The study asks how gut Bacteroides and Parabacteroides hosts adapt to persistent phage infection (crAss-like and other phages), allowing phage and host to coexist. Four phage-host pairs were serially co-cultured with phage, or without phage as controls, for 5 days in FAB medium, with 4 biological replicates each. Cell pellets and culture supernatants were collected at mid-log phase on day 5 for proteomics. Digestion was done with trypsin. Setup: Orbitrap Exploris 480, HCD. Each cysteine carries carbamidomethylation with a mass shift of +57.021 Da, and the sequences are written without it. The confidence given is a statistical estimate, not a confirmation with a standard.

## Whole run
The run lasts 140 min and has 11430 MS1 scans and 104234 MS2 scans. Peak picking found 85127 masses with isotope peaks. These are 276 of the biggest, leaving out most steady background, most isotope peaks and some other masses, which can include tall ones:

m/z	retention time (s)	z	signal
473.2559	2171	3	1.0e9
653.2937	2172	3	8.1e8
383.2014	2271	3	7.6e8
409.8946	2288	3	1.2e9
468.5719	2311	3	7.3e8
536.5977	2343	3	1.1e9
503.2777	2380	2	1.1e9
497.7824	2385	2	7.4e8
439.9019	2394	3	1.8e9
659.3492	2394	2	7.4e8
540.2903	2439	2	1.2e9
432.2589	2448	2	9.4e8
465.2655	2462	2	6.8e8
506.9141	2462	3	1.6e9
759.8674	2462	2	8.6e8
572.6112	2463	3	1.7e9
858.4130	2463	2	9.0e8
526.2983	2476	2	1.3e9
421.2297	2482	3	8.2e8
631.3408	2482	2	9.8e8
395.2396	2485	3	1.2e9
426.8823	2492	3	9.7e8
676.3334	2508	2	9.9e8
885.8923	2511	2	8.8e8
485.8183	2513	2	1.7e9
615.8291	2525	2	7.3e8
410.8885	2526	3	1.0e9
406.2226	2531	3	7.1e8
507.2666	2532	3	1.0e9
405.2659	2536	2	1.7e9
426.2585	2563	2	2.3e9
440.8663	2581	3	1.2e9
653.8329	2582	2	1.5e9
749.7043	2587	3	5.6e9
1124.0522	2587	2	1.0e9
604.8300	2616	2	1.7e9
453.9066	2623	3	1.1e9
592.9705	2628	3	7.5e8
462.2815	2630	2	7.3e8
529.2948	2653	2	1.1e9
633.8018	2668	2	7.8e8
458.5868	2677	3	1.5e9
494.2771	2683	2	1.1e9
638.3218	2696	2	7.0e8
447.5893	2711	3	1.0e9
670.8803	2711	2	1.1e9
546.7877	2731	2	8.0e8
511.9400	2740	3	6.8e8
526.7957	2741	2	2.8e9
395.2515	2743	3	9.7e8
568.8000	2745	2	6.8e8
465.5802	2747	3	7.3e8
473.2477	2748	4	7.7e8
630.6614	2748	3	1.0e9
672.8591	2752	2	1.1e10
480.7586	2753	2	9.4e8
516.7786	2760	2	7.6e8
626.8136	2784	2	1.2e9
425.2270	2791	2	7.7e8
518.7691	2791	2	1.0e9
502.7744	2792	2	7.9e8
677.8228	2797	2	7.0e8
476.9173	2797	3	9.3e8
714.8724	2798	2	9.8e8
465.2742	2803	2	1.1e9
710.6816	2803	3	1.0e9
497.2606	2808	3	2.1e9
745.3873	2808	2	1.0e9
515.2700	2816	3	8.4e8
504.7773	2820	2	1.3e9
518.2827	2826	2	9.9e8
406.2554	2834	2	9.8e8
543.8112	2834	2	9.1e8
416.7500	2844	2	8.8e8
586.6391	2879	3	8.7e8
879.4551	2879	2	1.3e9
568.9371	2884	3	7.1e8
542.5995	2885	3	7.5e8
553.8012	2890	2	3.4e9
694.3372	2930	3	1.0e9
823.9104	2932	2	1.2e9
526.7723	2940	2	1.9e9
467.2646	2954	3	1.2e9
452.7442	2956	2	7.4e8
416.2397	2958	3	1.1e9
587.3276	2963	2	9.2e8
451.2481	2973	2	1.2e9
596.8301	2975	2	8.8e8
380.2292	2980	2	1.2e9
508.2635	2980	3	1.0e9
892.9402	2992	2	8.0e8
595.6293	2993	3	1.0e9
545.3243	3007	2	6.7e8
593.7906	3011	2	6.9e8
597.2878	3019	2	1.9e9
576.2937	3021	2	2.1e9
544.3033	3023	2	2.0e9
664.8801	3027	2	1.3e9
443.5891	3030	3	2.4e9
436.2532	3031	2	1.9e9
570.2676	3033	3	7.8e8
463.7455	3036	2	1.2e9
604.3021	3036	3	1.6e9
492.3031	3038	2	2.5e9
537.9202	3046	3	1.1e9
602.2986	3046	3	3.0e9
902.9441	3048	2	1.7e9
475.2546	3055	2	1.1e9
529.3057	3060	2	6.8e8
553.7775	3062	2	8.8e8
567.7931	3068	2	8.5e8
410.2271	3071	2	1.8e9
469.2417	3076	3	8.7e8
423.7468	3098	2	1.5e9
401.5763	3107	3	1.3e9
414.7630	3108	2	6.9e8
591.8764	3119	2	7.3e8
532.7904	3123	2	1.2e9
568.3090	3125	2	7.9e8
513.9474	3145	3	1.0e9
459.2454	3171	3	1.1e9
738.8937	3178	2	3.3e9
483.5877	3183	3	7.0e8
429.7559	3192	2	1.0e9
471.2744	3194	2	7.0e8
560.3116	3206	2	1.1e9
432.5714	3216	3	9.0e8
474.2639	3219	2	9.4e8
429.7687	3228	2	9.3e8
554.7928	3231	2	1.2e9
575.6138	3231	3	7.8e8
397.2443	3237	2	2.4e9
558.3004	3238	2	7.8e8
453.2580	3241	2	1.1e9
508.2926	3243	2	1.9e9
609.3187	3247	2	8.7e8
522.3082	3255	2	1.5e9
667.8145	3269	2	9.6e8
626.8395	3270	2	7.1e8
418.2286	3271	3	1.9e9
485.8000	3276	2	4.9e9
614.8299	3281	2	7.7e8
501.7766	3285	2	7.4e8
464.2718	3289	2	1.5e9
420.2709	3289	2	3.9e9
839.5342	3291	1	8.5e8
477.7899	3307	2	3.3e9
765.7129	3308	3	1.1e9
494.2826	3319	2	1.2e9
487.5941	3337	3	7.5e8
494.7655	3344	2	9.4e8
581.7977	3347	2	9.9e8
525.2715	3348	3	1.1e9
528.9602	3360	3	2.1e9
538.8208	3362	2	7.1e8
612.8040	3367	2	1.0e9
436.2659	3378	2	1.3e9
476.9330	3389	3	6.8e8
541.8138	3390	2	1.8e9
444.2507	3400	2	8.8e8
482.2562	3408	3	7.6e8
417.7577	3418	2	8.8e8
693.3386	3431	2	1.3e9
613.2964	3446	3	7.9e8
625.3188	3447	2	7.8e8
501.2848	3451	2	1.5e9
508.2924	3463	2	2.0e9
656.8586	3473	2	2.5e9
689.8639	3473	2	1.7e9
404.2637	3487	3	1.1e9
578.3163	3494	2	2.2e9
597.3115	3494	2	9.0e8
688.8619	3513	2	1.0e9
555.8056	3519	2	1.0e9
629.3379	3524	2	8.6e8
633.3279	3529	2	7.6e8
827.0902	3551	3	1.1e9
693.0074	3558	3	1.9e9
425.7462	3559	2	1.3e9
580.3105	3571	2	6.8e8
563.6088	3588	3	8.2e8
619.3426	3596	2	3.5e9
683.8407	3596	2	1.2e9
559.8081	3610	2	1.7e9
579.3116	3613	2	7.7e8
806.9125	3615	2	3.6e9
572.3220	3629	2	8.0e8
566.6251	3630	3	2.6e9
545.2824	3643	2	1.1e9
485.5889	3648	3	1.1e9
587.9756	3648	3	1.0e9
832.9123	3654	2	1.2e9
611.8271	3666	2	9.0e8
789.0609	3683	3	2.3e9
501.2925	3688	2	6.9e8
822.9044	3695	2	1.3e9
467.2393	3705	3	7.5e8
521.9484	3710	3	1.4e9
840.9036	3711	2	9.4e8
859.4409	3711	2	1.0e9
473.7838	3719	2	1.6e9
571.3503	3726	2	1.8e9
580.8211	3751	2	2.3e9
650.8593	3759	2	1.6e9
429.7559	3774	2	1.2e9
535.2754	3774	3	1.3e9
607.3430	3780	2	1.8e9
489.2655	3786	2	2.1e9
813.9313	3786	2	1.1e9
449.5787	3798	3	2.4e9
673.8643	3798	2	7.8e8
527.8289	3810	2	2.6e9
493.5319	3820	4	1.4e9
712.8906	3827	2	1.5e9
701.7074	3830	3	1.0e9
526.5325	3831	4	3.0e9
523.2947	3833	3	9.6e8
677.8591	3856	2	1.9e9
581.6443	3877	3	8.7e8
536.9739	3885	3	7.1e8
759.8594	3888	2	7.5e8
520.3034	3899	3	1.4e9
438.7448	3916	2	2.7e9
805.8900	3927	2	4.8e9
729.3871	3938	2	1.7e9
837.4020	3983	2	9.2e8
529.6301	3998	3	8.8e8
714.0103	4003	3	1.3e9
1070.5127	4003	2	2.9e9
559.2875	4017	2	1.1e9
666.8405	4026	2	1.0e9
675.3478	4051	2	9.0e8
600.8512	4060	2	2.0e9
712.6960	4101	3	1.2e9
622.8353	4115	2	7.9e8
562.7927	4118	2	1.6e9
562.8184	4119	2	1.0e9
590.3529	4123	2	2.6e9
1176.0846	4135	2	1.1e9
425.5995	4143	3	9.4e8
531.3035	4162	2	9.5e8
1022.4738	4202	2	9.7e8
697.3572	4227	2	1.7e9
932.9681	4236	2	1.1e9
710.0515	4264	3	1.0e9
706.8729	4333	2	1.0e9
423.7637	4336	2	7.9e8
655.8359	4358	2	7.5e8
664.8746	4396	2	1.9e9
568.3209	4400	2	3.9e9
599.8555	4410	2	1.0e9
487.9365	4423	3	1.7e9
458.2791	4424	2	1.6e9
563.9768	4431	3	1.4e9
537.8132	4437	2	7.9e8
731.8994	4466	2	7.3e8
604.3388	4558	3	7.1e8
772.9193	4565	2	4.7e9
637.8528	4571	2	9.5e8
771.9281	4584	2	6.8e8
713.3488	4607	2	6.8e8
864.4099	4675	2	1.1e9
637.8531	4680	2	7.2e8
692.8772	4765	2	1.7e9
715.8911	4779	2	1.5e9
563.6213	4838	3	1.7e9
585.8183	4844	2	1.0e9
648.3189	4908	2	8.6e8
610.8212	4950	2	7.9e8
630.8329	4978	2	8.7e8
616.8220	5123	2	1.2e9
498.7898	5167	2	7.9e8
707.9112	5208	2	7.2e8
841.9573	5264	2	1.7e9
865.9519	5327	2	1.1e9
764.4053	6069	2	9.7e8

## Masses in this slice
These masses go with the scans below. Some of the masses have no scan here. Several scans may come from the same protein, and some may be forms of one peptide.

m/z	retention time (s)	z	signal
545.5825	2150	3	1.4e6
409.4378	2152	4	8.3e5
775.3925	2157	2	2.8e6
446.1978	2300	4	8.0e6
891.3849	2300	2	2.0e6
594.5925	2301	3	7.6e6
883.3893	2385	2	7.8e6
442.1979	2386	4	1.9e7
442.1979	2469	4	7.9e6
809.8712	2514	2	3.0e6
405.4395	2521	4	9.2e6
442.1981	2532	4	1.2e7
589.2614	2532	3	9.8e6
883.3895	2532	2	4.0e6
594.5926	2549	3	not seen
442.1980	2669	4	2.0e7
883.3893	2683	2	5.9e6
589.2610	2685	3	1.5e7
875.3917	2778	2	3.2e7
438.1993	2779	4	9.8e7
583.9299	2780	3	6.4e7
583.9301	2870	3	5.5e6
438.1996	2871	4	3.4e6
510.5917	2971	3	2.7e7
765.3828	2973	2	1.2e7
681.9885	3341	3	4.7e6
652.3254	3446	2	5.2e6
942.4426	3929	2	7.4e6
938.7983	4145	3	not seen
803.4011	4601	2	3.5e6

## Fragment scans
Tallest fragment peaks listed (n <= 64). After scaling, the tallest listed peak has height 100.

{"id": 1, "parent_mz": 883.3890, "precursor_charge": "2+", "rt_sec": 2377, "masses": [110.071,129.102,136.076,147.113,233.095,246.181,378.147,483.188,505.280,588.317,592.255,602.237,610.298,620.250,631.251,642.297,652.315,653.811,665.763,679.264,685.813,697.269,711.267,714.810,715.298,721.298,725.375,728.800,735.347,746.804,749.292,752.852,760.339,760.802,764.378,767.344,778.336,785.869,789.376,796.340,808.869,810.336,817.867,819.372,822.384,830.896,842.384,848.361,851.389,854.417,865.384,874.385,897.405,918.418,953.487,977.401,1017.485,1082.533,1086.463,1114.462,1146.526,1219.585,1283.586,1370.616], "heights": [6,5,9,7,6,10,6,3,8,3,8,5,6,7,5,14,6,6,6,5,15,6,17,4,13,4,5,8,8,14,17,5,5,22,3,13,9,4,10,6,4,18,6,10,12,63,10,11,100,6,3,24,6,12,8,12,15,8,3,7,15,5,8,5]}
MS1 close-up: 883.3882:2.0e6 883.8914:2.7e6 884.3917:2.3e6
Peak assignments:
147.113: y1 +K
246.181: y2 +V
505.280: y4 +CV
652.315: y5 +M(ox)
789.376: y6 +H
918.418: y7 +E
1017.485: y8 +V
1146.526: y9 +E
1283.586: y10 +H
642.297: y10^2
1370.616: y11 +S
685.813: y11^2
767.344: y12^2 +Y
817.867: y13^2 +T
233.095: b2 +MT
483.188: b4 +YS
620.250: b5 +H
749.292: b6 +E
848.361: b7 +V
977.401: b8 +E
1114.462: b9 +H
631.251: b10^2 +M(ox)
711.267: b11^2 +C
760.802: b12^2 +V
810.336: b13^2 +V
129.102: y1-H2O
588.317: y5-CH4SO
725.375: y6-CH4SO
854.417: y7-CH4SO
953.487: y8-CH4SO
1082.533: y9-CH4SO
1219.585: y10-CH4SO
610.298: y10-CH4SO^2
653.811: y11-CH4SO^2
735.347: y12-CH4SO^2
785.869: y13-CH4SO^2
808.869: y13-H2O^2
378.147: b3-H2O
602.237: b5-H2O
592.255: a5
721.298: a6
1086.463: a9
851.389: parent-CH4SO^2
874.385: parent-H2O^2
110.071: immonium H
136.076: immonium Y
Possible identities:
#1 MTYSHEVEHM(ox)CVVK (99%)
Protein: NIF system FeS cluster assembly NifU N-terminal domain-containing protein (HMPREF2531_00986, A0A139LRU6, Bacteroides intestinalis)

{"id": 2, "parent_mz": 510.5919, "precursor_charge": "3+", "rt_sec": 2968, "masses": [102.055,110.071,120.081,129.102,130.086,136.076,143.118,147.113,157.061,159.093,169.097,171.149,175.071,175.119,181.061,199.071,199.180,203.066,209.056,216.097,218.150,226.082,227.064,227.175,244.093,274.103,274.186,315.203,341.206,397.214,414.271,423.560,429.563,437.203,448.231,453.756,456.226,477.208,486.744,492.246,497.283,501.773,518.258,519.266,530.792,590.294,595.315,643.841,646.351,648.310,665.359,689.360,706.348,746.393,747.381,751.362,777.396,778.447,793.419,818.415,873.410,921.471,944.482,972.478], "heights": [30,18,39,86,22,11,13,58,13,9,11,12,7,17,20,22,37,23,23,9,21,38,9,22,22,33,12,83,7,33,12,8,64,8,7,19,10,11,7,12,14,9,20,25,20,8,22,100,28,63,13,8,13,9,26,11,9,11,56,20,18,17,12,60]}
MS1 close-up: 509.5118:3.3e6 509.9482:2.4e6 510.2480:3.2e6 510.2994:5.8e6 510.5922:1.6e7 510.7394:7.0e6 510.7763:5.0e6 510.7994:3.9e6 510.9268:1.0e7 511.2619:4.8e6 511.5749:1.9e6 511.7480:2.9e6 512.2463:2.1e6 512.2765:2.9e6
Peak assignments:
147.113: y1 +K
218.150: y2 +A
315.203: y3 +P
414.271: y4 +V
530.792: y9^2
595.315: y10^2 +E
397.214: y10^3
643.841: y11^2 +P
429.563: y11^3
244.093: b2 +EN
129.102: y1-H2O
130.086: y1-NH3
226.082: b2-H2O
227.064: b2-NH3
102.055: a1
216.097: a2
120.081: immonium F
Possible identities:
#1 ENPEDREFVVPAK (99%)
Protein: Dipeptidyl-peptidase (EAJ06_15495, A0A4V1YV67, Bacteroides intestinalis)
Looks chimeric with: SDAVEASWR [z=2] - y1 175.119, b2 203.066, b3 274.103, y3 448.231, y4 519.266, y5 648.310, y6 747.381, y7 818.415

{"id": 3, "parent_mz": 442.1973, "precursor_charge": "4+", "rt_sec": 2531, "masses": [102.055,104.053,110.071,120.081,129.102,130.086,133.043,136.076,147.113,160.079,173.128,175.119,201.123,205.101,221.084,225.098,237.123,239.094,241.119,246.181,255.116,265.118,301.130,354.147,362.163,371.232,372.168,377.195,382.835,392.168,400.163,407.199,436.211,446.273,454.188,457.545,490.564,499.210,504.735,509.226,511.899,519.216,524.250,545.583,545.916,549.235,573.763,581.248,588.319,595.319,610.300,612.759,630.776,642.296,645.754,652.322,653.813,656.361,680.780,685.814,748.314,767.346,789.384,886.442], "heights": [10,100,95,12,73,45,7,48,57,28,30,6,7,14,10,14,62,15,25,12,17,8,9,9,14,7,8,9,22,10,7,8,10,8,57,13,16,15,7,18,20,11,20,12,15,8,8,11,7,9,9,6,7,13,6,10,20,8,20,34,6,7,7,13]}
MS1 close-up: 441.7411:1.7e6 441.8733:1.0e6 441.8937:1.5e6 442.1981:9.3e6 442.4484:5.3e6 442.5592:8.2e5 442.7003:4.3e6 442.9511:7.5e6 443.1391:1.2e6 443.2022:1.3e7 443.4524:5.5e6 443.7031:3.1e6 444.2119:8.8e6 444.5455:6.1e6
The same neutral mass as scan 1, in a different charge state, but 3 min later. Recurring here: scan 1's y1, y2, y5, y10^2, y11^2 and y12^2.
Peak assignments:
147.113: y1 +K
246.181: y2 +V
173.128: y3^2 +V
652.322: y5 +M(ox)C
573.763: y9^2
642.296: y10^2 +H
685.814: y11^2 +S
457.545: y11^3
767.346: y12^2 +Y
511.899: y12^3
545.583: y13^3 +T
129.102: y1-H2O
130.086: y1-NH3
588.319: y5-CH4SO
610.300: y10-CH4SO^2
653.813: y11-CH4SO^2
205.101: a2
225.098: int. SH
237.123: int. TY-CO
265.118: int. TY
102.055: immonium E
104.053: immonium M
110.071: immonium H
133.043: immonium C(cam)
136.076: immonium Y
545.916: y13^3+i
Possible identities:
#1 MTYSHEVEHM(ox)CVVK (99%)
Protein: NIF system FeS cluster assembly NifU N-terminal domain-containing protein (HMPREF2531_00986, A0A139LRU6, Bacteroides intestinalis)

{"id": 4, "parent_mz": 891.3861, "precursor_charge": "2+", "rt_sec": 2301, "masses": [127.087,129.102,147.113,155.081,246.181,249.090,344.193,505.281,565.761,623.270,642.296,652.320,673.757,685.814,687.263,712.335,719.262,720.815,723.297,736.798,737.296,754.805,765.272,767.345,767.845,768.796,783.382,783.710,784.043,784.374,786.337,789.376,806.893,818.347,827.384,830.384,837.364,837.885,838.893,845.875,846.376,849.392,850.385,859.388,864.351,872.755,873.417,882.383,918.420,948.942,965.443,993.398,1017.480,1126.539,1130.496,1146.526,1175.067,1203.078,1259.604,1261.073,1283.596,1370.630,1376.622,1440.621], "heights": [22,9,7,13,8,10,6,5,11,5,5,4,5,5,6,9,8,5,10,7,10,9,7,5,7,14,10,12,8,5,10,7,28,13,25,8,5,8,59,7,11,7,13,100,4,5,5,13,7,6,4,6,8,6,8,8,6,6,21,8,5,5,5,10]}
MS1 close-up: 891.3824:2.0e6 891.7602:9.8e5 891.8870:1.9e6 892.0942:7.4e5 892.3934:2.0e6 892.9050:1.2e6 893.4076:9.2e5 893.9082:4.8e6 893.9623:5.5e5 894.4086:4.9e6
Against scan 1, the neutral mass is about 15.99 Da heavier. Shared peaks include scan 1's y7, y8, y9, y10, y10^2, y11, y11^2 and y12^2. Moved by the same mass, divided by the ion's charge: scan 1's b2 to 249.090, b7 to 864.351, b8 to 993.398, b11^2 to 719.262, b12^2 to 768.796.
Peak assignments:
147.113: y1 +K
246.181: y2 +V
505.281: y4 +CV
652.320: y5 +M(ox)
789.376: y6 +H
918.420: y7 +E
1017.480: y8 +V
1146.526: y9 +E
1283.596: y10 +H
642.296: y10^2
1370.630: y11 +S
685.814: y11^2
767.345: y12^2 +Y
249.090: b2 +M(ox)T
864.351: b7
993.398: b8 +E
719.262: b11^2 +HM(ox)C
768.796: b12^2 +V
818.347: b13^2 +V
129.102: y1-H2O
859.388: parent-CH4SO^2
882.383: parent-H2O^2
767.845: y12^2+i
Possible identities:
#1 M(ox)TYSHEVEHM(ox)CVVK (99%)
Protein: NIF system FeS cluster assembly NifU N-terminal domain-containing protein (HMPREF2531_00986, A0A139LRU6, Bacteroides intestinalis)

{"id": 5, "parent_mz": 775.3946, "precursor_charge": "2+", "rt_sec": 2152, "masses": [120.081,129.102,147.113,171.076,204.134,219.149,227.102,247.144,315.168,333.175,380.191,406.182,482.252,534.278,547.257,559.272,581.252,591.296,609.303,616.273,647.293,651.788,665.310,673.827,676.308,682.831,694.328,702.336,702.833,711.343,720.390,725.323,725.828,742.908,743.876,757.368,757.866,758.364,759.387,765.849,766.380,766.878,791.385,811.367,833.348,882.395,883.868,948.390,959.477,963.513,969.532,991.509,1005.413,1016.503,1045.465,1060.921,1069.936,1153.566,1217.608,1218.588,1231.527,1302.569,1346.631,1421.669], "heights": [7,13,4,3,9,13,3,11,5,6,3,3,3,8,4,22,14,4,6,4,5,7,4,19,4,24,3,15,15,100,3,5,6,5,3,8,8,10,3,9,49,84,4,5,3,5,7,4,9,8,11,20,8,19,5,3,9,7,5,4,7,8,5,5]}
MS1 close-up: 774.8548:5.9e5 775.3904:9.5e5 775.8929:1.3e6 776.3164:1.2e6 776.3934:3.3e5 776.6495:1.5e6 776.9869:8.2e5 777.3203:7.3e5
Peak assignments:
147.113: y1 +K
204.134: y2 +G
333.175: y3 +E
581.252: y5 +PE(na)
694.328: y6 +I
791.385: y7 +P
959.477: y9 +PA
1016.503: y10 +G
1153.566: y11 +H
682.831: y13^2 +PN
1421.669: y14 +G
711.343: y14^2
534.278: b5
591.296: b6 +G
759.387: b8 +PA
380.191: b8^2
969.532: b10 +PI
1217.608: b12 +PE(na)
609.303: b12^2
1346.631: b13 +E
673.827: b13^2
702.336: b14^2 +G
129.102: y1-H2O
315.168: y3-H2O
702.833: y14-NH3^2
665.310: b13-NH3^2
766.380: parent-H2O^2
766.878: parent-NH3^2
406.182: int. GPNH
Possible identities:
#1 KGPNHGPAPIPEEGK and a sodium ion in place of a proton (+21.982 Da), position not fixed by the fragments (90%)
Protein: NIF system FeS cluster assembly NifU N-terminal domain-containing protein (HMPREF2531_00986, A0A139LRU6, Bacteroides intestinalis)

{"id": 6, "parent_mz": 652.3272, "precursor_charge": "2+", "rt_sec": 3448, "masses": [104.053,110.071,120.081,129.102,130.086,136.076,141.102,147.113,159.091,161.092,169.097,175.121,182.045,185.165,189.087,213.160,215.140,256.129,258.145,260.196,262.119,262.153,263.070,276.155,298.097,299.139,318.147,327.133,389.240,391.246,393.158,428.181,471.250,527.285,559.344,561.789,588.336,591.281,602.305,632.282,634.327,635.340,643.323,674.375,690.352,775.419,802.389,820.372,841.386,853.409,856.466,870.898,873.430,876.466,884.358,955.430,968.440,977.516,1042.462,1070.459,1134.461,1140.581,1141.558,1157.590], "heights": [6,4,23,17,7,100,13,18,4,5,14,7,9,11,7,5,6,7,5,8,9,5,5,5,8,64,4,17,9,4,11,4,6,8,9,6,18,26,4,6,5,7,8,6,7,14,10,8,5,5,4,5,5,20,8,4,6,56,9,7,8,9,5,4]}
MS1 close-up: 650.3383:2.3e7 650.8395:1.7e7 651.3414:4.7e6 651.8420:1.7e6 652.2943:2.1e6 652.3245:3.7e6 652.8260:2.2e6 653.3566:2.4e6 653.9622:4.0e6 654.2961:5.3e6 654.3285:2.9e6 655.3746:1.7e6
Peak assignments:
147.113: y1 +K
276.155: y2 +E
389.240: y3 +L
559.344: y5 +GI
674.375: y6 +D
775.419: y7 +T
876.466: y8 +T
977.516: y9 +T
1140.581: y10 +Y
327.133: b2 +YY
428.181: b3 +T
129.102: y1-H2O
130.086: y1-NH3
258.145: y2-H2O
561.789: y10-H2O^2
299.139: a2
643.323: parent-H2O^2
136.076: immonium Y
Possible identities:
#1 YYTTTDGILEK (99%)
Protein: Dipeptidyl-peptidase (EAJ06_15495, A0A4V1YV67, Bacteroides intestinalis)
Looks chimeric with: TSFDYVPEM(ox)AK [z=2] - b2 189.087, y5 591.281, y6 690.352, y7 853.409, y8 968.440

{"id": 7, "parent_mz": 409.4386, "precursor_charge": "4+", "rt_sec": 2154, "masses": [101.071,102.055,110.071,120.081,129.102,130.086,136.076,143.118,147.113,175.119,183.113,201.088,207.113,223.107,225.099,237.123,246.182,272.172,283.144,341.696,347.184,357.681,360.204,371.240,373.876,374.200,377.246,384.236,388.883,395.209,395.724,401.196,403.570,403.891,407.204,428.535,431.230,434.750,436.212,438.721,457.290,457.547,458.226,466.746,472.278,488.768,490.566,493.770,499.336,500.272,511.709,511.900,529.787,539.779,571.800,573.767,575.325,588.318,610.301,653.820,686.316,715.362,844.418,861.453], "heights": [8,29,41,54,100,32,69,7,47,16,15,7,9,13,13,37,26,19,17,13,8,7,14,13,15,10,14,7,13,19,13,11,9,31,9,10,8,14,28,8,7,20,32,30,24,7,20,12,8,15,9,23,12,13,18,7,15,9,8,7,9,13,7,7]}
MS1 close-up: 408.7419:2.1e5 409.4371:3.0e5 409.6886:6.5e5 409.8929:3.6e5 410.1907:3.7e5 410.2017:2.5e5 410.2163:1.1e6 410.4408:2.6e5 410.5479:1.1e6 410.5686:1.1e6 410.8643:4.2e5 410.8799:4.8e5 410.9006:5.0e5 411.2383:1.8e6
Relative to scan 3, the neutral mass is about 131.03 Da lighter. Recurring here: that scan's y1, y2, y9^2, y11^3 and y12^3.
Peak assignments:
147.113: y1 +K
246.182: y2 +V
573.767: y9^2
428.535: y10^3 +H
457.547: y11^3 +S
511.900: y12^3 +Y
129.102: y1-H2O
130.086: y1-NH3
588.318: y5-CH4SO
237.123: a2
102.055: immonium E
110.071: immonium H
136.076: immonium Y
Possible identities:
#1 TYSHEVEHM(ox)CVVK (99%)
Protein: NIF system FeS cluster assembly NifU N-terminal domain-containing protein (HMPREF2531_00986, A0A139LRU6, Bacteroides intestinalis)

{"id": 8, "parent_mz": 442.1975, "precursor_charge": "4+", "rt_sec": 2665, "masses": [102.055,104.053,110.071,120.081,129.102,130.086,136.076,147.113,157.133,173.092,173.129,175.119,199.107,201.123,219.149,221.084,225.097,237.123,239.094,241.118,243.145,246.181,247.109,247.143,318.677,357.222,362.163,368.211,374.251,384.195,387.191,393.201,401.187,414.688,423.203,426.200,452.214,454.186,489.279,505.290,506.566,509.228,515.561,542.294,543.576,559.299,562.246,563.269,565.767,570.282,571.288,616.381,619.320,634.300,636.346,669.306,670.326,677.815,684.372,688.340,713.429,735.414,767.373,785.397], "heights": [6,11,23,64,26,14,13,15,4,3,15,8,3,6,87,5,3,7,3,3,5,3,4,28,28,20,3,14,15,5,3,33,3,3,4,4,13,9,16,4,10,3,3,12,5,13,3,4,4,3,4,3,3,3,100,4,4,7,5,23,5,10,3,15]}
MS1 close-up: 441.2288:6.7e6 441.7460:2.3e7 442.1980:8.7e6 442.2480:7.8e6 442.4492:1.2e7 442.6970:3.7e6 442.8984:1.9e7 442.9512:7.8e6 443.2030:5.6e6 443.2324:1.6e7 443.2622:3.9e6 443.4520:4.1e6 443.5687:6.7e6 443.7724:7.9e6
Same precursor as scan 3, but 2 min later. A modification may sit on another residue here, which would move the fragments between the two sites. The peaks in common include that scan's y1, y2 and y3^2.
Peak assignments:
147.113: y1 +K
246.181: y2 +V
173.129: y3^2 +V
387.191: y6^2 +HMC
565.767: y9^2 +EVE
634.300: y10^2 +H
423.203: y10^3
677.815: y11^2 +S
452.214: y11^3
506.566: y12^3 +Y
129.102: y1-H2O
130.086: y1-NH3
669.306: y11-NH3^2
426.200: parent-CH4SO^4
102.055: immonium E
104.053: immonium M
110.071: immonium H
136.076: immonium Y
Possible identities:
#1 M(ox)TYSHEVEHMCVVK (99%)
Protein: NIF system FeS cluster assembly NifU N-terminal domain-containing protein (HMPREF2531_00986, A0A139LRU6, Bacteroides intestinalis)
Looks chimeric with: FVFDKAR [z=2] - y1 175.119, b2 247.143, y3 374.251, y4 489.279, y5 636.346, y6 735.414

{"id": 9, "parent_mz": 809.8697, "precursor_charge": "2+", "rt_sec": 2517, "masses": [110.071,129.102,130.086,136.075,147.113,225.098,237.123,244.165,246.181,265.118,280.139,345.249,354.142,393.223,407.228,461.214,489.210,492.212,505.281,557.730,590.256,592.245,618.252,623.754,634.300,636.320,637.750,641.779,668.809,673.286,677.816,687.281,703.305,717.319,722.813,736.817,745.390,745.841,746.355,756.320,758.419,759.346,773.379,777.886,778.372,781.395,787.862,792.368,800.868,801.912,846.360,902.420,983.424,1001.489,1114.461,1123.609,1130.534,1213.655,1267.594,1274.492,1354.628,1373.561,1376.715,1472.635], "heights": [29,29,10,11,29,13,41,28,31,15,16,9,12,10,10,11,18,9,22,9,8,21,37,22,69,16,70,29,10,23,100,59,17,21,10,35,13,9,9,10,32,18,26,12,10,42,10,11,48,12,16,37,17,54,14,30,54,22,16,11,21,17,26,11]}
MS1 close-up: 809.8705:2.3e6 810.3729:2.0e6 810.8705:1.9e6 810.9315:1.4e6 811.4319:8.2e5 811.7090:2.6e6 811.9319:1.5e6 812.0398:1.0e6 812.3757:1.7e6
Compared with scan 3, the neutral mass is about 147.04 Da lighter. Recurring here: that scan's y1 and y2. Moved by the same mass: that scan's y5 to 505.281 (y4 here).
Peak assignments:
147.113: y1 +K
246.181: y2 +V
345.249: y3 +V
505.281: y4 +C
636.320: y5 +M
773.379: y6 +H
902.420: y7 +E
1001.489: y8 +V
1130.534: y9 +E
1267.594: y10 +H
634.300: y10^2
1354.628: y11 +S
677.816: y11^2
759.346: y12^2 +Y
265.118: b2 +TY
489.210: b4 +SH
618.252: b5 +E
717.319: b6 +V
846.360: b7 +E
983.424: b8 +H
492.212: b8^2
1114.461: b9 +M
557.730: b9^2
1274.492: b10 +C
637.750: b10^2
1373.561: b11 +V
687.281: b11^2
1472.635: b12 +V
736.817: b12^2
129.102: y1-H2O
130.086: y1-NH3
668.809: y11-H2O^2
237.123: a2
461.214: a4
590.256: a5
800.868: parent-H2O^2
225.098: int. SH
354.142: int. SHE
110.071: immonium H
136.075: immonium Y
Possible identities:
#1 TYSHEVEHMCVVK (99%)
Protein: NIF system FeS cluster assembly NifU N-terminal domain-containing protein (HMPREF2531_00986, A0A139LRU6, Bacteroides intestinalis)

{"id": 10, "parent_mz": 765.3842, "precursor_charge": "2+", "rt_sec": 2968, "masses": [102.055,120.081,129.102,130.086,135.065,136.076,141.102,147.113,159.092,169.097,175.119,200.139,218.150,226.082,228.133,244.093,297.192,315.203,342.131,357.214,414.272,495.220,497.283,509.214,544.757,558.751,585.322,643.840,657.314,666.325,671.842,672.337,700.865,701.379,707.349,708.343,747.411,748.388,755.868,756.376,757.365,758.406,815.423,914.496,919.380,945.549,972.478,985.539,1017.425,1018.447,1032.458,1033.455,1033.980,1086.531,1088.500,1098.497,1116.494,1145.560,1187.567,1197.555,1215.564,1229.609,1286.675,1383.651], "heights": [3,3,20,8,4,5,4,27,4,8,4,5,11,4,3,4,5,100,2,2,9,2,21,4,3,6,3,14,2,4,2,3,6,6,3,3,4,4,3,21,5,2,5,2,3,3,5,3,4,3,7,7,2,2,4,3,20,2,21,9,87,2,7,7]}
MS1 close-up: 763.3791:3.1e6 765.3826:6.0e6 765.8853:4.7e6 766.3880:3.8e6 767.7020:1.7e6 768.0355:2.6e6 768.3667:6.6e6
The same neutral mass as scan 2, at another charge and at about the same time. Recurring here: that scan's b2, y1, y2, y3, y4 and y11^2.
Peak assignments:
147.113: y1 +K
218.150: y2 +A
315.203: y3 +P
414.272: y4 +V
945.549: y8
1286.675: y11 +PED
643.840: y11^2
700.865: y12^2 +N
244.093: b2 +EN
1017.425: b8
509.214: b8^2
1116.494: b9 +V
558.751: b9^2
1215.564: b10 +V
1383.651: b12 +PA
129.102: y1-H2O
130.086: y1-NH3
200.139: y2-H2O
297.192: y3-H2O
226.082: b2-H2O
1197.555: b10-H2O
102.055: a1
1088.500: a9
1187.567: a10
756.376: parent-H2O^2
141.102: int. PA-CO
169.097: int. PA
342.131: int. PED
120.081: immonium F
Possible identities:
#1 ENPEDREFVVPAK (99%)
Protein: Dipeptidyl-peptidase (EAJ06_15495, A0A4V1YV67, Bacteroides intestinalis)

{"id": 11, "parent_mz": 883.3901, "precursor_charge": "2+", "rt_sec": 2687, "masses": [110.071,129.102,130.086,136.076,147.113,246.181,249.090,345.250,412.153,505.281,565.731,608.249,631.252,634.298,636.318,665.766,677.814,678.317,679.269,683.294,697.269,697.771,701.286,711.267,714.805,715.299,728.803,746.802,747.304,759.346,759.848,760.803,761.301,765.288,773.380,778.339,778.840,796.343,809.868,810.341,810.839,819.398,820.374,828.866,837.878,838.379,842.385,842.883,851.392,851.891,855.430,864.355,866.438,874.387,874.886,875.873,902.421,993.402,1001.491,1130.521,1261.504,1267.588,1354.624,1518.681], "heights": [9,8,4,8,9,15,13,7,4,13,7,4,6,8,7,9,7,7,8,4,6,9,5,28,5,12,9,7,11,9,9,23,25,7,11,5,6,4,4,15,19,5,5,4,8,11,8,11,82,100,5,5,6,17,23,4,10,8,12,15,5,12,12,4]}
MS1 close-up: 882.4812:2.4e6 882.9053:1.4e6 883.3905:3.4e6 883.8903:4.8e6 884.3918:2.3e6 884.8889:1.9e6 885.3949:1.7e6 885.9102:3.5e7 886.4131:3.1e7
Same precursor as scan 1, but 5 min later. A modification may sit on another residue here, which would move the fragments between the two sites. Shared peaks include scan 1's b10^2, b11^2, b12^2, b13^2, y1, y2 and y4.
Peak assignments:
147.113: y1 +K
246.181: y2 +V
345.250: y3 +V
505.281: y4 +C
636.318: y5 +M
773.380: y6 +H
902.421: y7 +E
1001.491: y8 +V
1267.588: y10 +HE
634.298: y10^2
1354.624: y11 +S
677.814: y11^2
759.346: y12^2 +Y
809.868: y13^2 +T
249.090: b2 +M(ox)T
412.153: b3 +Y
765.288: b6 +SHE
864.355: b7 +V
993.402: b8 +E
565.731: b9^2 +H
1261.504: b10 +M
631.252: b10^2
711.267: b11^2 +C
760.803: b12^2 +V
810.341: b13^2 +V
129.102: y1-H2O
130.086: y1-NH3
701.286: b6-CH4SO
851.392: parent-CH4SO^2
874.387: parent-H2O^2
110.071: immonium H
136.076: immonium Y
678.317: y11^2+i
759.848: y12^2+i
761.301: b12^2+i
810.839: b13^2+i
851.891: parent-CH4SO^2+i
874.886: parent-H2O^2+i
Possible identities:
#1 M(ox)TYSHEVEHMCVVK (99%)
Protein: NIF system FeS cluster assembly NifU N-terminal domain-containing protein (HMPREF2531_00986, A0A139LRU6, Bacteroides intestinalis)

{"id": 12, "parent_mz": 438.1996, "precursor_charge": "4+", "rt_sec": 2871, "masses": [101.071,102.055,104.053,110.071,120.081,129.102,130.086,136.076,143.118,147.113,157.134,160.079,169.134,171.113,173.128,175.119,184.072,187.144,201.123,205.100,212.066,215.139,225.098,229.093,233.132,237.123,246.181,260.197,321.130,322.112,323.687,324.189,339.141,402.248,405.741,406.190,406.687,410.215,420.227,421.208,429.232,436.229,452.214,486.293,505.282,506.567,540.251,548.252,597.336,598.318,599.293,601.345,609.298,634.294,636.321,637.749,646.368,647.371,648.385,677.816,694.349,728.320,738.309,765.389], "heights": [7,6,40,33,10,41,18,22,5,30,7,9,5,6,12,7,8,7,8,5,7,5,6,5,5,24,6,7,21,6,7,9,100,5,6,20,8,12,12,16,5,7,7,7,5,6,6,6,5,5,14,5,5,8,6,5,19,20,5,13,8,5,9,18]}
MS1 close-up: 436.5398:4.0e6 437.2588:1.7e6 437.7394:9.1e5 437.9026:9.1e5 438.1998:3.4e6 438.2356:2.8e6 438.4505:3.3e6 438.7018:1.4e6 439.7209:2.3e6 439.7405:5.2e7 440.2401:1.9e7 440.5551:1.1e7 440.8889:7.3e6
Relative to scan 3, this peptide measures about 15.99 Da lighter. Recurring here: scan 3's y1, y2 and y3^2. Shifted by that mass, divided by the ion's charge: that scan's y5 to 636.321, y10^2 to 634.294, y11^2 to 677.816, y11^3 to 452.214, y12^3 to 506.567.
Peak assignments:
147.113: y1 +K
246.181: y2 +V
173.128: y3^2 +V
505.282: y4 +C
636.321: y5 +M
634.294: y10^2
677.816: y11^2 +S
452.214: y11^3
506.567: y12^3 +Y
540.251: y13^3 +T
129.102: y1-H2O
130.086: y1-NH3
205.100: a2
102.055: immonium E
104.053: immonium M
110.071: immonium H
136.076: immonium Y
Possible identities:
#1 MTYSHEVEHMCVVK (99%)
Protein: NIF system FeS cluster assembly NifU N-terminal domain-containing protein (HMPREF2531_00986, A0A139LRU6, Bacteroides intestinalis)

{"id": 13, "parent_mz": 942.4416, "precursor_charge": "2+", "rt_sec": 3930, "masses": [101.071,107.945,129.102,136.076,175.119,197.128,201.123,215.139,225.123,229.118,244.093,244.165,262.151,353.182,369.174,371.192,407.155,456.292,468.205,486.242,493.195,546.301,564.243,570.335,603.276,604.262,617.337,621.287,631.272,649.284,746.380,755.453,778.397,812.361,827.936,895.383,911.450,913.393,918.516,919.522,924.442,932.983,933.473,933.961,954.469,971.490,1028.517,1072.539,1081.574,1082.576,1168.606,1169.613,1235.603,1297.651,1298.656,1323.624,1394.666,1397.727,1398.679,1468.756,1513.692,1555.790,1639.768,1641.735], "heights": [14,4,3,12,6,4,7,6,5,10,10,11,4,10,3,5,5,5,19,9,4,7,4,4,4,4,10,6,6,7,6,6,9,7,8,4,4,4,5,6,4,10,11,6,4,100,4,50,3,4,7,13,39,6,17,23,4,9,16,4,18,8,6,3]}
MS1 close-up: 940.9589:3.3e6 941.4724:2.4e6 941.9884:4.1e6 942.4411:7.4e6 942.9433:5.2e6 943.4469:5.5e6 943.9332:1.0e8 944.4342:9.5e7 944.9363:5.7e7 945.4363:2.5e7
Peak assignments:
175.119: y1 +R
262.151: y2 +S
546.301: y5 +GNL
617.337: y6 +A
746.380: y7 +E
971.490: y9 +PQ
1072.539: y10 +T
1235.603: y11 +Y
1513.692: y13 +DY
371.192: b3 +ELQ
649.284: b5 +DY
913.393: b7 +YT
954.469: y9-NH3
225.123: b2-H2O
353.182: b3-H2O
468.205: b4-H2O
631.272: b5-H2O
895.383: b7-H2O
215.139: a2
621.287: a5
201.123: int. LS
244.093: int. QD
407.155: int. QDY
101.071: immonium Q
136.076: immonium Y
Possible identities:
#1 ELQDYYTPQEAGNLSR (99%)
Protein: Release factor glutamine methyltransferase (prmC, A0A6N2X891, Bacteroides intestinalis)
Looks chimeric with: EVVSAVESYYGKNPIAR [z=2] - b2 229.118, y4 456.292, y5 570.335, y7 755.453, y8 918.516, y9 1081.574, y10 1168.606, y11 1297.651

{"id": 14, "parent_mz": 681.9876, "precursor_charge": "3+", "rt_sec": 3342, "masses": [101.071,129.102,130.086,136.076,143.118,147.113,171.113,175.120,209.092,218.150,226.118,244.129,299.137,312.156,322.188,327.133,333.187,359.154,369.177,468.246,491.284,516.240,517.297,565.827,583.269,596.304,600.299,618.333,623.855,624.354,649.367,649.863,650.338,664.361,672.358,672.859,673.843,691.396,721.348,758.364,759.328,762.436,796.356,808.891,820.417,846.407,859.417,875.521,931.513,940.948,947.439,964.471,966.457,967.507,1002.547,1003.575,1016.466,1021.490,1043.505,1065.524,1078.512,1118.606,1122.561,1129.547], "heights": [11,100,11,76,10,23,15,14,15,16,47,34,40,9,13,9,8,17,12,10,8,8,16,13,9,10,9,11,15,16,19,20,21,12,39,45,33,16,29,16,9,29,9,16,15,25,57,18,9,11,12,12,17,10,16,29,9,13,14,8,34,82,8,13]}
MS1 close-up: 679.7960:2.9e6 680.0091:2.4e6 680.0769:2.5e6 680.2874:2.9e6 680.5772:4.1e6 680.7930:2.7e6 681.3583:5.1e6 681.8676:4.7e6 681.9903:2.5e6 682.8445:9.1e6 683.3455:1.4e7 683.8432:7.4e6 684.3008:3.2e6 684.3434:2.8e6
Against scan 6, this peptide measures about 740.30 Da heavier. Shared peaks include scan 6's b2. Moved by the same mass: that scan's y2 to 1016.466 (y8 here), y3 to 1129.547 (y9 here).
Peak assignments:
175.120: y1 +R
516.240: y4 +PED
759.328: y6 +EN
1016.466: y8 +EK
1129.547: y9 +L
650.338: y11^2 +GI
758.364: y13^2 +TD
808.891: y14^2 +T
859.417: y15^2 +T
940.948: y16^2 +Y
327.133: b2 +YY
299.137: a2
136.076: immonium Y
Possible identities:
#1 YYTTTDGILEKENPEDR (99%)
Protein: Dipeptidyl-peptidase (EAJ06_15495, A0A4V1YV67, Bacteroides intestinalis)
Looks chimeric with: IGLGGGSVSSVDTGR [z=2] - b2 171.113, y3 333.187, y7 721.348, y8 820.417, y10 964.471, y11 1021.490, y12 1078.512

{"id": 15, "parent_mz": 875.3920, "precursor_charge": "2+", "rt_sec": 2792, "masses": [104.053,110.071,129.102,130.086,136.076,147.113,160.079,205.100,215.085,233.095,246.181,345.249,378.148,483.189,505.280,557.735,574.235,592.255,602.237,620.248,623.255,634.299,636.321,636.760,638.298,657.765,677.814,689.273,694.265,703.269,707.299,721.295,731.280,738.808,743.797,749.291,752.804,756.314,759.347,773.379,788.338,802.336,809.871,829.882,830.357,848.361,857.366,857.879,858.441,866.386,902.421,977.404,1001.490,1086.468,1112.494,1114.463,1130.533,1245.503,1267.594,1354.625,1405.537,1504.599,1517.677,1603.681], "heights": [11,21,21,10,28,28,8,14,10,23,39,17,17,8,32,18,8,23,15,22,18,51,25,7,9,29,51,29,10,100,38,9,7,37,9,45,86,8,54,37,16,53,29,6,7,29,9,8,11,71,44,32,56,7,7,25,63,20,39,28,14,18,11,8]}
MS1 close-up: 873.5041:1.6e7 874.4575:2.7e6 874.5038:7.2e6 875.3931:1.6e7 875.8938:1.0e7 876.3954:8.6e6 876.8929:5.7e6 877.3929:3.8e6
The same neutral mass as scan 12, in a different charge state. Recurring here: that scan's y1, y2, y4, y5, y10^2 and y11^2.
Peak assignments:
147.113: y1 +K
246.181: y2 +V
345.249: y3 +V
505.280: y4 +C
636.321: y5 +M
773.379: y6 +H
902.421: y7 +E
1001.490: y8 +V
1130.533: y9 +E
1267.594: y10 +H
634.299: y10^2
1354.625: y11 +S
677.814: y11^2
1517.677: y12 +Y
759.347: y12^2
809.871: y13^2 +T
233.095: b2 +MT
483.189: b4 +YS
620.248: b5 +H
749.291: b6 +E
848.361: b7 +V
977.404: b8 +E
1114.463: b9 +H
557.735: b9^2
1245.503: b10 +M
623.255: b10^2
1405.537: b11 +C
703.269: b11^2
1504.599: b12 +V
752.804: b12^2
1603.681: b13 +V
802.336: b13^2
129.102: y1-H2O
130.086: y1-NH3
215.085: b2-H2O
378.148: b3-H2O
602.237: b5-H2O
731.280: b6-H2O
830.357: b7-H2O
694.265: b11-H2O^2
743.797: b12-H2O^2
205.100: a2
592.255: a5
721.295: a6
1086.468: a9
866.386: parent-H2O^2
104.053: immonium M
110.071: immonium H
136.076: immonium Y
Possible identities:
#1 MTYSHEVEHMCVVK (99%)
Protein: NIF system FeS cluster assembly NifU N-terminal domain-containing protein (HMPREF2531_00986, A0A139LRU6, Bacteroides intestinalis)

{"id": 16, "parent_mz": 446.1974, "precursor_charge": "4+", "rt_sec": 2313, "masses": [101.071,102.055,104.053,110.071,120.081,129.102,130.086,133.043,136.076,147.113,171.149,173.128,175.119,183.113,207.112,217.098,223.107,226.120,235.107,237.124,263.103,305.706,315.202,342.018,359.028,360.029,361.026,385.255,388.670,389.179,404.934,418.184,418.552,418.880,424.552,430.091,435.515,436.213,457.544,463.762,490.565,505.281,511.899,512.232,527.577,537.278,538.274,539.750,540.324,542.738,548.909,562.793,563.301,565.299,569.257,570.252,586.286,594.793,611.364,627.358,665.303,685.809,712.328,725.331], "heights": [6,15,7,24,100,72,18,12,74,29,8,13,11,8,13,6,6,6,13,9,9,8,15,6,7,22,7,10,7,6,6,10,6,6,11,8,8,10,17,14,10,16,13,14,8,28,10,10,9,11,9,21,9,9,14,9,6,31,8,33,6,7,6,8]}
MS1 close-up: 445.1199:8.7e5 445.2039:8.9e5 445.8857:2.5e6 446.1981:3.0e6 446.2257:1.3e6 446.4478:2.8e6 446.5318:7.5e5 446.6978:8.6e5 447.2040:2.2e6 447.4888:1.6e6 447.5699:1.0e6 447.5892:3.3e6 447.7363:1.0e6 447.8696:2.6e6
Same neutral mass as scan 4, at another charge and at about the same time. Shared peaks include that scan's y1, y4 and y11^2.
Peak assignments:
147.113: y1 +K
173.128: y3^2 +VV
505.281: y4 +C
685.809: y11^2
457.544: y11^3
511.899: y12^3 +Y
129.102: y1-H2O
130.086: y1-NH3
102.055: immonium E
104.053: immonium M
110.071: immonium H
133.043: immonium C(cam)
136.076: immonium Y
512.232: y12^3+i
Possible identities:
#1 M(ox)TYSHEVEHM(ox)CVVK (90%)
Protein: NIF system FeS cluster assembly NifU N-terminal domain-containing protein (HMPREF2531_00986, A0A139LRU6, Bacteroides intestinalis)

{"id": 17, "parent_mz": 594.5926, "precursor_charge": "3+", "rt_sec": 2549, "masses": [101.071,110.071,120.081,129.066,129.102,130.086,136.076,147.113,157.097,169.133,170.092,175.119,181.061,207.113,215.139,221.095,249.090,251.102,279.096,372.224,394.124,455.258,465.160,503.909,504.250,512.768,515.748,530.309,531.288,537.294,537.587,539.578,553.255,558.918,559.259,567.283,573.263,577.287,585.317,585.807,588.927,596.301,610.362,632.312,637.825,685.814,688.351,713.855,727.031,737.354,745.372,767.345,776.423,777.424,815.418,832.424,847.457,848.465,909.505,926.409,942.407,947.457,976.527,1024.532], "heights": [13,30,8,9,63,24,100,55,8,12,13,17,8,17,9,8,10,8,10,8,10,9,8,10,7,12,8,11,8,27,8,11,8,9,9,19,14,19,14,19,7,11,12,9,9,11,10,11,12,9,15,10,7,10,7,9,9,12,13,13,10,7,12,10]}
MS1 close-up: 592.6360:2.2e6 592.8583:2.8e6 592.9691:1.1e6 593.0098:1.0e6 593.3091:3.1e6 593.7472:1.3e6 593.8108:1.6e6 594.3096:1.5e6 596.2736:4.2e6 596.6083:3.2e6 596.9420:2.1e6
The same neutral mass as scan 4, in a different charge state, but 4 min later. The peaks in common include scan 4's b2, y1, y11^2 and y12^2.
Peak assignments:
147.113: y1 +K
685.814: y11^2
767.345: y12^2 +Y
249.090: b2 +M(ox)T
129.102: y1-H2O
130.086: y1-NH3
221.095: a2
573.263: parent-CH4SO^3
588.927: parent-NH3^3
110.071: immonium H
136.076: immonium Y
Possible identities:
#1 M(ox)TYSHEVEHM(ox)CVVK (60%)
#2 anything else (40%)
Protein: NIF system FeS cluster assembly NifU N-terminal domain-containing protein (HMPREF2531_00986, A0A139LRU6, Bacteroides intestinalis), if the peptide is right
Looks chimeric with: YDDAIKAYTK [z=2] - b2 279.096, b3 394.124, b4 465.160, y8 909.505, y9 1024.532

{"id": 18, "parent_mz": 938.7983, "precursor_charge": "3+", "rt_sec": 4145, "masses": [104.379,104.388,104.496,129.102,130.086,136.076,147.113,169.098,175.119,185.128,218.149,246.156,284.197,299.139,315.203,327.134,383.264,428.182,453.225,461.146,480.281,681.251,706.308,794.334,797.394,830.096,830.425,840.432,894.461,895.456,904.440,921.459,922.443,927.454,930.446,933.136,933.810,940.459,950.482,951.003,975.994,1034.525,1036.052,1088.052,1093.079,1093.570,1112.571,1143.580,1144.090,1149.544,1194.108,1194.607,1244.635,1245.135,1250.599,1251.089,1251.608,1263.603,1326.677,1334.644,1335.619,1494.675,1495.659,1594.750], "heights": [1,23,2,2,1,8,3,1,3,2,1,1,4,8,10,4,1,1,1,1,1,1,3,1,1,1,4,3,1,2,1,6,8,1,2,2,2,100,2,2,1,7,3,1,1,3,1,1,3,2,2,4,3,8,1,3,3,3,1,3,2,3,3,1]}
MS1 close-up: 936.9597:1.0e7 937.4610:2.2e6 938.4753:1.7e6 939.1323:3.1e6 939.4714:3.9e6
Compared with scan 14, the neutral mass is about 770.43 Da heavier. Shared peaks include scan 14's b2. Shifted by that mass, divided by the ion's charge: scan 14's y13^2 to 1143.580 (y20^2 here), y14^2 to 1194.108 (y21^2 here), y15^2 to 1244.635 (y22^2 here).
Peak assignments:
147.113: y1 +K
218.149: y2 +A
315.203: y3 +P
1143.580: y20^2
1194.108: y21^2 +T
1244.635: y22^2 +T
830.096: y22^3
327.134: b2 +YY
428.182: b3 +T
1250.599: b21^2
1334.644: b23^2 +PA
129.102: y1-H2O
130.086: y1-NH3
299.139: a2
136.076: immonium Y
1194.607: y21^2+i
Possible identities:
#1 YYTTTDGILEKENPEDREFVVPAK (90%)
Protein: Dipeptidyl-peptidase (EAJ06_15495, A0A4V1YV67, Bacteroides intestinalis)

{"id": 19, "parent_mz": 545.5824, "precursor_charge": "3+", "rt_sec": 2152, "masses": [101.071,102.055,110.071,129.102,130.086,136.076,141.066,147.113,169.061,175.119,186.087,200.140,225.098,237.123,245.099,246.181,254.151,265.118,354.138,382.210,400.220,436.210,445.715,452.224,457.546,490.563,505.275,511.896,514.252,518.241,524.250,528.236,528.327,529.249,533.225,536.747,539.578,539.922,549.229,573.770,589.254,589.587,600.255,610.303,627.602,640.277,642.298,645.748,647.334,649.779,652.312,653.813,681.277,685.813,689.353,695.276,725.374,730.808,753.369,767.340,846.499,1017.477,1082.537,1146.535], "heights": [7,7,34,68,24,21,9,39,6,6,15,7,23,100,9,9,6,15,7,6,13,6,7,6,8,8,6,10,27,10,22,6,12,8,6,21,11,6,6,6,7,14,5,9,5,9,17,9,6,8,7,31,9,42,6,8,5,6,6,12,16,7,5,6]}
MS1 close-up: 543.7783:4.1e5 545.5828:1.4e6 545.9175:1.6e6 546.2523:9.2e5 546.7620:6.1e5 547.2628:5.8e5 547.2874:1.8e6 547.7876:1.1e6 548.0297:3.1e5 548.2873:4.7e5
Same neutral mass as scan 7, at another charge and at about the same time. Recurring here: scan 7's y1, y2, y9^2, y11^3 and y12^3.
Peak assignments:
147.113: y1 +K
246.181: y2 +V
505.275: y4 +CV
652.312: y5 +M(ox)
1017.477: y8 +VEH
1146.535: y9 +E
573.770: y9^2
642.298: y10^2 +H
685.813: y11^2 +S
457.546: y11^3
767.340: y12^2 +Y
511.896: y12^3
265.118: b2 +TY
645.748: b10^2
695.276: b11^2 +V
129.102: y1-H2O
130.086: y1-NH3
725.374: y6-CH4SO
653.813: y11-CH4SO^2
237.123: a2
524.250: parent-CH4SO^3
539.578: parent-H2O^3
225.098: int. SH
354.138: int. SHE
102.055: immonium E
110.071: immonium H
136.076: immonium Y
Possible identities:
#1 TYSHEVEHM(ox)CVVK (99%)
Protein: NIF system FeS cluster assembly NifU N-terminal domain-containing protein (HMPREF2531_00986, A0A139LRU6, Bacteroides intestinalis)

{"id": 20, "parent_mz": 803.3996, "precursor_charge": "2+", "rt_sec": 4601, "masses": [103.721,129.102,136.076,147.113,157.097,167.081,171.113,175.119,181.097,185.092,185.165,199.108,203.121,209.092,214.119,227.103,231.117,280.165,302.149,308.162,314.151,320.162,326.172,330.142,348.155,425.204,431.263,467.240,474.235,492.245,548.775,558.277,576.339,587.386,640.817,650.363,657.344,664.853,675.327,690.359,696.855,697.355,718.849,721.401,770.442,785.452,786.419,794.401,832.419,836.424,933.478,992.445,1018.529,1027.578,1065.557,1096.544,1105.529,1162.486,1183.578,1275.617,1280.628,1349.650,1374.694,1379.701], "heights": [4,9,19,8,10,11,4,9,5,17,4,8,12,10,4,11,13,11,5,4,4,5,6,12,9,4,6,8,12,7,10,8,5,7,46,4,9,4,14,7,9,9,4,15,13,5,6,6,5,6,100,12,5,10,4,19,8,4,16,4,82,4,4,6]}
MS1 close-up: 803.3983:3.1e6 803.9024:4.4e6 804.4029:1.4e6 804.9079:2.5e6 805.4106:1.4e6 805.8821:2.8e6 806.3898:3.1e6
Peak assignments:
175.119: y1 +R
650.363: y5
721.401: y6 +A
836.424: y7 +D
933.478: y8 +P
467.240: y8^2
1096.544: y9 +Y
548.775: y9^2
1183.578: y10 +S
1280.628: y11 +P
640.817: y11^2
1379.701: y12 +V
690.359: y12^2
227.103: b2 +EP
326.172: b3 +V
209.092: b2-H2O
308.162: b3-H2O
492.245: b5-H2O
199.108: a2
794.401: parent-H2O^2
157.097: int. PS-CO
167.081: int. PS-H2O
185.092: int. PS
348.155: int. PSY
136.076: immonium Y
Possible identities:
#1 EPVPSYPDANFTIR (99%)
Protein: Dipeptidyl-peptidase (EAJ06_15495, A0A4V1YV67, Bacteroides intestinalis)
Looks chimeric with: VASPFLCEAQESLR [z=2] - b2 171.113, y7 832.419, y8 992.445, y9 1105.529, y11 1349.650

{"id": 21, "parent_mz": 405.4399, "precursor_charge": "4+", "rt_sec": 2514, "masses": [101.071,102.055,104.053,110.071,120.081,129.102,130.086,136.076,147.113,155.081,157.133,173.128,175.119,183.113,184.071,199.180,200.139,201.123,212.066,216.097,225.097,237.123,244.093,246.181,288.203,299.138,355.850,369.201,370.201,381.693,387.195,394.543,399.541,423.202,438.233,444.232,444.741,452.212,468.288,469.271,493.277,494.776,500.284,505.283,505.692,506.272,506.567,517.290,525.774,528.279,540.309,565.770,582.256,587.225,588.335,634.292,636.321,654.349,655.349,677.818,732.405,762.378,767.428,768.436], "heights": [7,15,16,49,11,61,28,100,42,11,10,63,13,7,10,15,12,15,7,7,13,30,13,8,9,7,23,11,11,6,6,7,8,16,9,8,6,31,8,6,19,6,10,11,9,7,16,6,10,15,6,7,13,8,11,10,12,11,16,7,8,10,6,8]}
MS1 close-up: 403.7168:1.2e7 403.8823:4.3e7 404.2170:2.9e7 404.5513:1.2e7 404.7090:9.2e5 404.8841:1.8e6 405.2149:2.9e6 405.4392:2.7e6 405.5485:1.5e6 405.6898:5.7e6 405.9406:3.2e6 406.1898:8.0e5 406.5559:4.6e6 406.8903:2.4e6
The same neutral mass as scan 9, in a different charge state and at about the same time. Recurring here: that scan's y1, y2, y4, y5 and y11^2.
Peak assignments:
147.113: y1 +K
246.181: y2 +V
173.128: y3^2 +V
505.283: y4 +C
636.321: y5 +M
387.195: y6^2 +H
565.770: y9^2 +EVE
423.202: y10^3 +H
677.818: y11^2 +S
452.212: y11^3
506.567: y12^3 +Y
129.102: y1-H2O
130.086: y1-NH3
237.123: a2
225.097: int. SH
102.055: immonium E
104.053: immonium M
110.071: immonium H
136.076: immonium Y
Possible identities:
#1 TYSHEVEHMCVVK (99%)
Protein: NIF system FeS cluster assembly NifU N-terminal domain-containing protein (HMPREF2531_00986, A0A139LRU6, Bacteroides intestinalis)

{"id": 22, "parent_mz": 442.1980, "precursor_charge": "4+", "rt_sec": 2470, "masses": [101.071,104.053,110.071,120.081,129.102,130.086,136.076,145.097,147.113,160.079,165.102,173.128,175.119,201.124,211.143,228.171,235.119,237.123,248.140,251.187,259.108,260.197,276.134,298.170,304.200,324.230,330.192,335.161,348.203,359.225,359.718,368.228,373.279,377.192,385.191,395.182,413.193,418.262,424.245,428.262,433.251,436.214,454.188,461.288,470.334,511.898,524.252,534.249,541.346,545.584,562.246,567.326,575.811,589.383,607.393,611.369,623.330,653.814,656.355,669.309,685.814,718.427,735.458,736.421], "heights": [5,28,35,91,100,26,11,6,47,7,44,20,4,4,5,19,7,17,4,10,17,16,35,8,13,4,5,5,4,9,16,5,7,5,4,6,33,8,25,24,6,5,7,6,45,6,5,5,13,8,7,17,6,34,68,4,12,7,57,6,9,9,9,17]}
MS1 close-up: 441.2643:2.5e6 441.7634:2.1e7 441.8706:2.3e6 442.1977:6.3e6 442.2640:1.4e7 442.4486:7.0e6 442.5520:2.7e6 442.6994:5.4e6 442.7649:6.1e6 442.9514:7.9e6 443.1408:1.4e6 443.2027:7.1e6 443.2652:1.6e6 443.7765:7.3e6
The same precursor as scan 3. Recurring here: that scan's y1, y3^2, y11^2, y12^3 and y13^3.
Peak assignments:
147.113: y1 +K
173.128: y3^2 +VV
685.814: y11^2
511.898: y12^3 +Y
545.584: y13^3 +T
129.102: y1-H2O
130.086: y1-NH3
228.171: y2-H2O
653.814: y11-CH4SO^2
104.053: immonium M
110.071: immonium H
136.076: immonium Y
Possible identities:
#1 MTYSHEVEHM(ox)CVVK (85%)
#2 anything else (15%)
Protein: NIF system FeS cluster assembly NifU N-terminal domain-containing protein (HMPREF2531_00986, A0A139LRU6, Bacteroides intestinalis)

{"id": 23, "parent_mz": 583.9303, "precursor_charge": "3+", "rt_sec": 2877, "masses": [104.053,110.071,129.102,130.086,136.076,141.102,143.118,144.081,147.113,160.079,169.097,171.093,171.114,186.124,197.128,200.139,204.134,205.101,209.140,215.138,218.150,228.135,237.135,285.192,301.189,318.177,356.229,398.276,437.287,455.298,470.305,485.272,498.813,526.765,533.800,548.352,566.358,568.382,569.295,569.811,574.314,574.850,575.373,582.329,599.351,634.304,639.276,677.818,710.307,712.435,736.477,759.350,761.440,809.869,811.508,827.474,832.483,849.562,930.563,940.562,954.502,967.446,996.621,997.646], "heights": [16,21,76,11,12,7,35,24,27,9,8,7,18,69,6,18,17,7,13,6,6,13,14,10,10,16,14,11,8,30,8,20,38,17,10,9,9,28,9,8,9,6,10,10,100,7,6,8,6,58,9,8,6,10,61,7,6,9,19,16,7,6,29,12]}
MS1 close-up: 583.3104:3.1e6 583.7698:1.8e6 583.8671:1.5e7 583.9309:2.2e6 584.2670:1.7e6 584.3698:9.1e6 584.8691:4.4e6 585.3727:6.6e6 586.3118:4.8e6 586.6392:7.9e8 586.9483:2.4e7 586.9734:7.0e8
The same neutral mass as scan 12, at another charge and at about the same time. The peaks in common include that scan's y1, y10^2 and y11^2.
Peak assignments:
147.113: y1 +K
634.304: y10^2
677.818: y11^2 +S
759.350: y12^2 +Y
809.869: y13^2 +T
129.102: y1-H2O
130.086: y1-NH3
205.101: a2
104.053: immonium M
110.071: immonium H
136.076: immonium Y
Possible identities:
#1 MTYSHEVEHMCVVK (90%)
Protein: NIF system FeS cluster assembly NifU N-terminal domain-containing protein (HMPREF2531_00986, A0A139LRU6, Bacteroides intestinalis)
Looks chimeric with: AVGKVIPALNGK [z=2] - b2 171.114, y2 204.134, b3 228.135, y3 318.177, b4 356.229, b5 455.298, b6 568.382, y6 599.351, y7 712.435, b8 736.477, y8 811.508, b9 849.562, y10 996.621

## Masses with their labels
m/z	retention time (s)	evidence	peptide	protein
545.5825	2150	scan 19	TYSHEVEHM(ox)CVVK	NIF system FeS cluster assembly NifU N-terminal domain-containing protein (A0A139LRU6)
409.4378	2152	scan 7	TYSHEVEHM(ox)CVVK	NIF system FeS cluster assembly NifU N-terminal domain-containing protein (A0A139LRU6)
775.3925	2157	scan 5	KGPNHGPAPIPEEGK, carrying a sodium ion in place of a proton (+21.982 Da) at an undetermined site	NIF system FeS cluster assembly NifU N-terminal domain-containing protein (A0A139LRU6)
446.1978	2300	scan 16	M(ox)TYSHEVEHM(ox)CVVK	NIF system FeS cluster assembly NifU N-terminal domain-containing protein (A0A139LRU6)
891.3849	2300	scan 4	M(ox)TYSHEVEHM(ox)CVVK	NIF system FeS cluster assembly NifU N-terminal domain-containing protein (A0A139LRU6)
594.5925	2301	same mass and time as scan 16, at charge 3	M(ox)TYSHEVEHM(ox)CVVK	NIF system FeS cluster assembly NifU N-terminal domain-containing protein (A0A139LRU6)
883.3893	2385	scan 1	MTYSHEVEHM(ox)CVVK	NIF system FeS cluster assembly NifU N-terminal domain-containing protein (A0A139LRU6)
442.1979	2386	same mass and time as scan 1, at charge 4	MTYSHEVEHM(ox)CVVK	NIF system FeS cluster assembly NifU N-terminal domain-containing protein (A0A139LRU6)
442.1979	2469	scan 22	MTYSHEVEHM(ox)CVVK	NIF system FeS cluster assembly NifU N-terminal domain-containing protein (A0A139LRU6)
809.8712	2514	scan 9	TYSHEVEHMCVVK	NIF system FeS cluster assembly NifU N-terminal domain-containing protein (A0A139LRU6)
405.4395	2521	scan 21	TYSHEVEHMCVVK	NIF system FeS cluster assembly NifU N-terminal domain-containing protein (A0A139LRU6)
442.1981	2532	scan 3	MTYSHEVEHM(ox)CVVK	NIF system FeS cluster assembly NifU N-terminal domain-containing protein (A0A139LRU6)
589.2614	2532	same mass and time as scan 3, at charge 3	MTYSHEVEHM(ox)CVVK	NIF system FeS cluster assembly NifU N-terminal domain-containing protein (A0A139LRU6)
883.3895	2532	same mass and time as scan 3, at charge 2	MTYSHEVEHM(ox)CVVK	NIF system FeS cluster assembly NifU N-terminal domain-containing protein (A0A139LRU6)
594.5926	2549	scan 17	M(ox)TYSHEVEHM(ox)CVVK (uncertain)	NIF system FeS cluster assembly NifU N-terminal domain-containing protein (A0A139LRU6), if the peptide is right
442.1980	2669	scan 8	M(ox)TYSHEVEHMCVVK	NIF system FeS cluster assembly NifU N-terminal domain-containing protein (A0A139LRU6)
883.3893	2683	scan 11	M(ox)TYSHEVEHMCVVK	NIF system FeS cluster assembly NifU N-terminal domain-containing protein (A0A139LRU6)
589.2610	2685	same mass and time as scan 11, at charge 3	M(ox)TYSHEVEHMCVVK	NIF system FeS cluster assembly NifU N-terminal domain-containing protein (A0A139LRU6)
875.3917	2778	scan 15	MTYSHEVEHMCVVK	NIF system FeS cluster assembly NifU N-terminal domain-containing protein (A0A139LRU6)
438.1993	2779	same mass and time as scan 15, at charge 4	MTYSHEVEHMCVVK	NIF system FeS cluster assembly NifU N-terminal domain-containing protein (A0A139LRU6)
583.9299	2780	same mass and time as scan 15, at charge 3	MTYSHEVEHMCVVK	NIF system FeS cluster assembly NifU N-terminal domain-containing protein (A0A139LRU6)
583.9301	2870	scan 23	MTYSHEVEHMCVVK	NIF system FeS cluster assembly NifU N-terminal domain-containing protein (A0A139LRU6)
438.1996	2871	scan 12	MTYSHEVEHMCVVK	NIF system FeS cluster assembly NifU N-terminal domain-containing protein (A0A139LRU6)
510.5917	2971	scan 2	ENPEDREFVVPAK	Dipeptidyl-peptidase (A0A4V1YV67)
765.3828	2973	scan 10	ENPEDREFVVPAK	Dipeptidyl-peptidase (A0A4V1YV67)
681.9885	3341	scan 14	YYTTTDGILEKENPEDR	Dipeptidyl-peptidase (A0A4V1YV67)
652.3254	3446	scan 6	YYTTTDGILEK	Dipeptidyl-peptidase (A0A4V1YV67)
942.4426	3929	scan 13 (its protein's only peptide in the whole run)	ELQDYYTPQEAGNLSR	prmC (rests on one peptide)
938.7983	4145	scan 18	YYTTTDGILEKENPEDREFVVPAK	Dipeptidyl-peptidase (A0A4V1YV67)
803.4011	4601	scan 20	EPVPSYPDANFTIR	Dipeptidyl-peptidase (A0A4V1YV67)

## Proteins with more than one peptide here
- Scans 1, 3, 4, 5, 7, 8, 9, 11, 12, 15, 16, 19, 21, 22 and 23: 3 peptides of NIF system FeS cluster assembly NifU N-terminal domain-containing protein (HMPREF2531_00986, A0A139LRU6, Bacteroides intestinalis). These scans cover residues 1-29 of its 233 residues. Scan 17 may belong here too.
- Scans 2, 6, 10, 14, 18 and 20: 5 peptides of Dipeptidyl-peptidase (EAJ06_15495, A0A4V1YV67, Bacteroides intestinalis). These scans cover residues 540-553 and 572-595 of its 695 residues.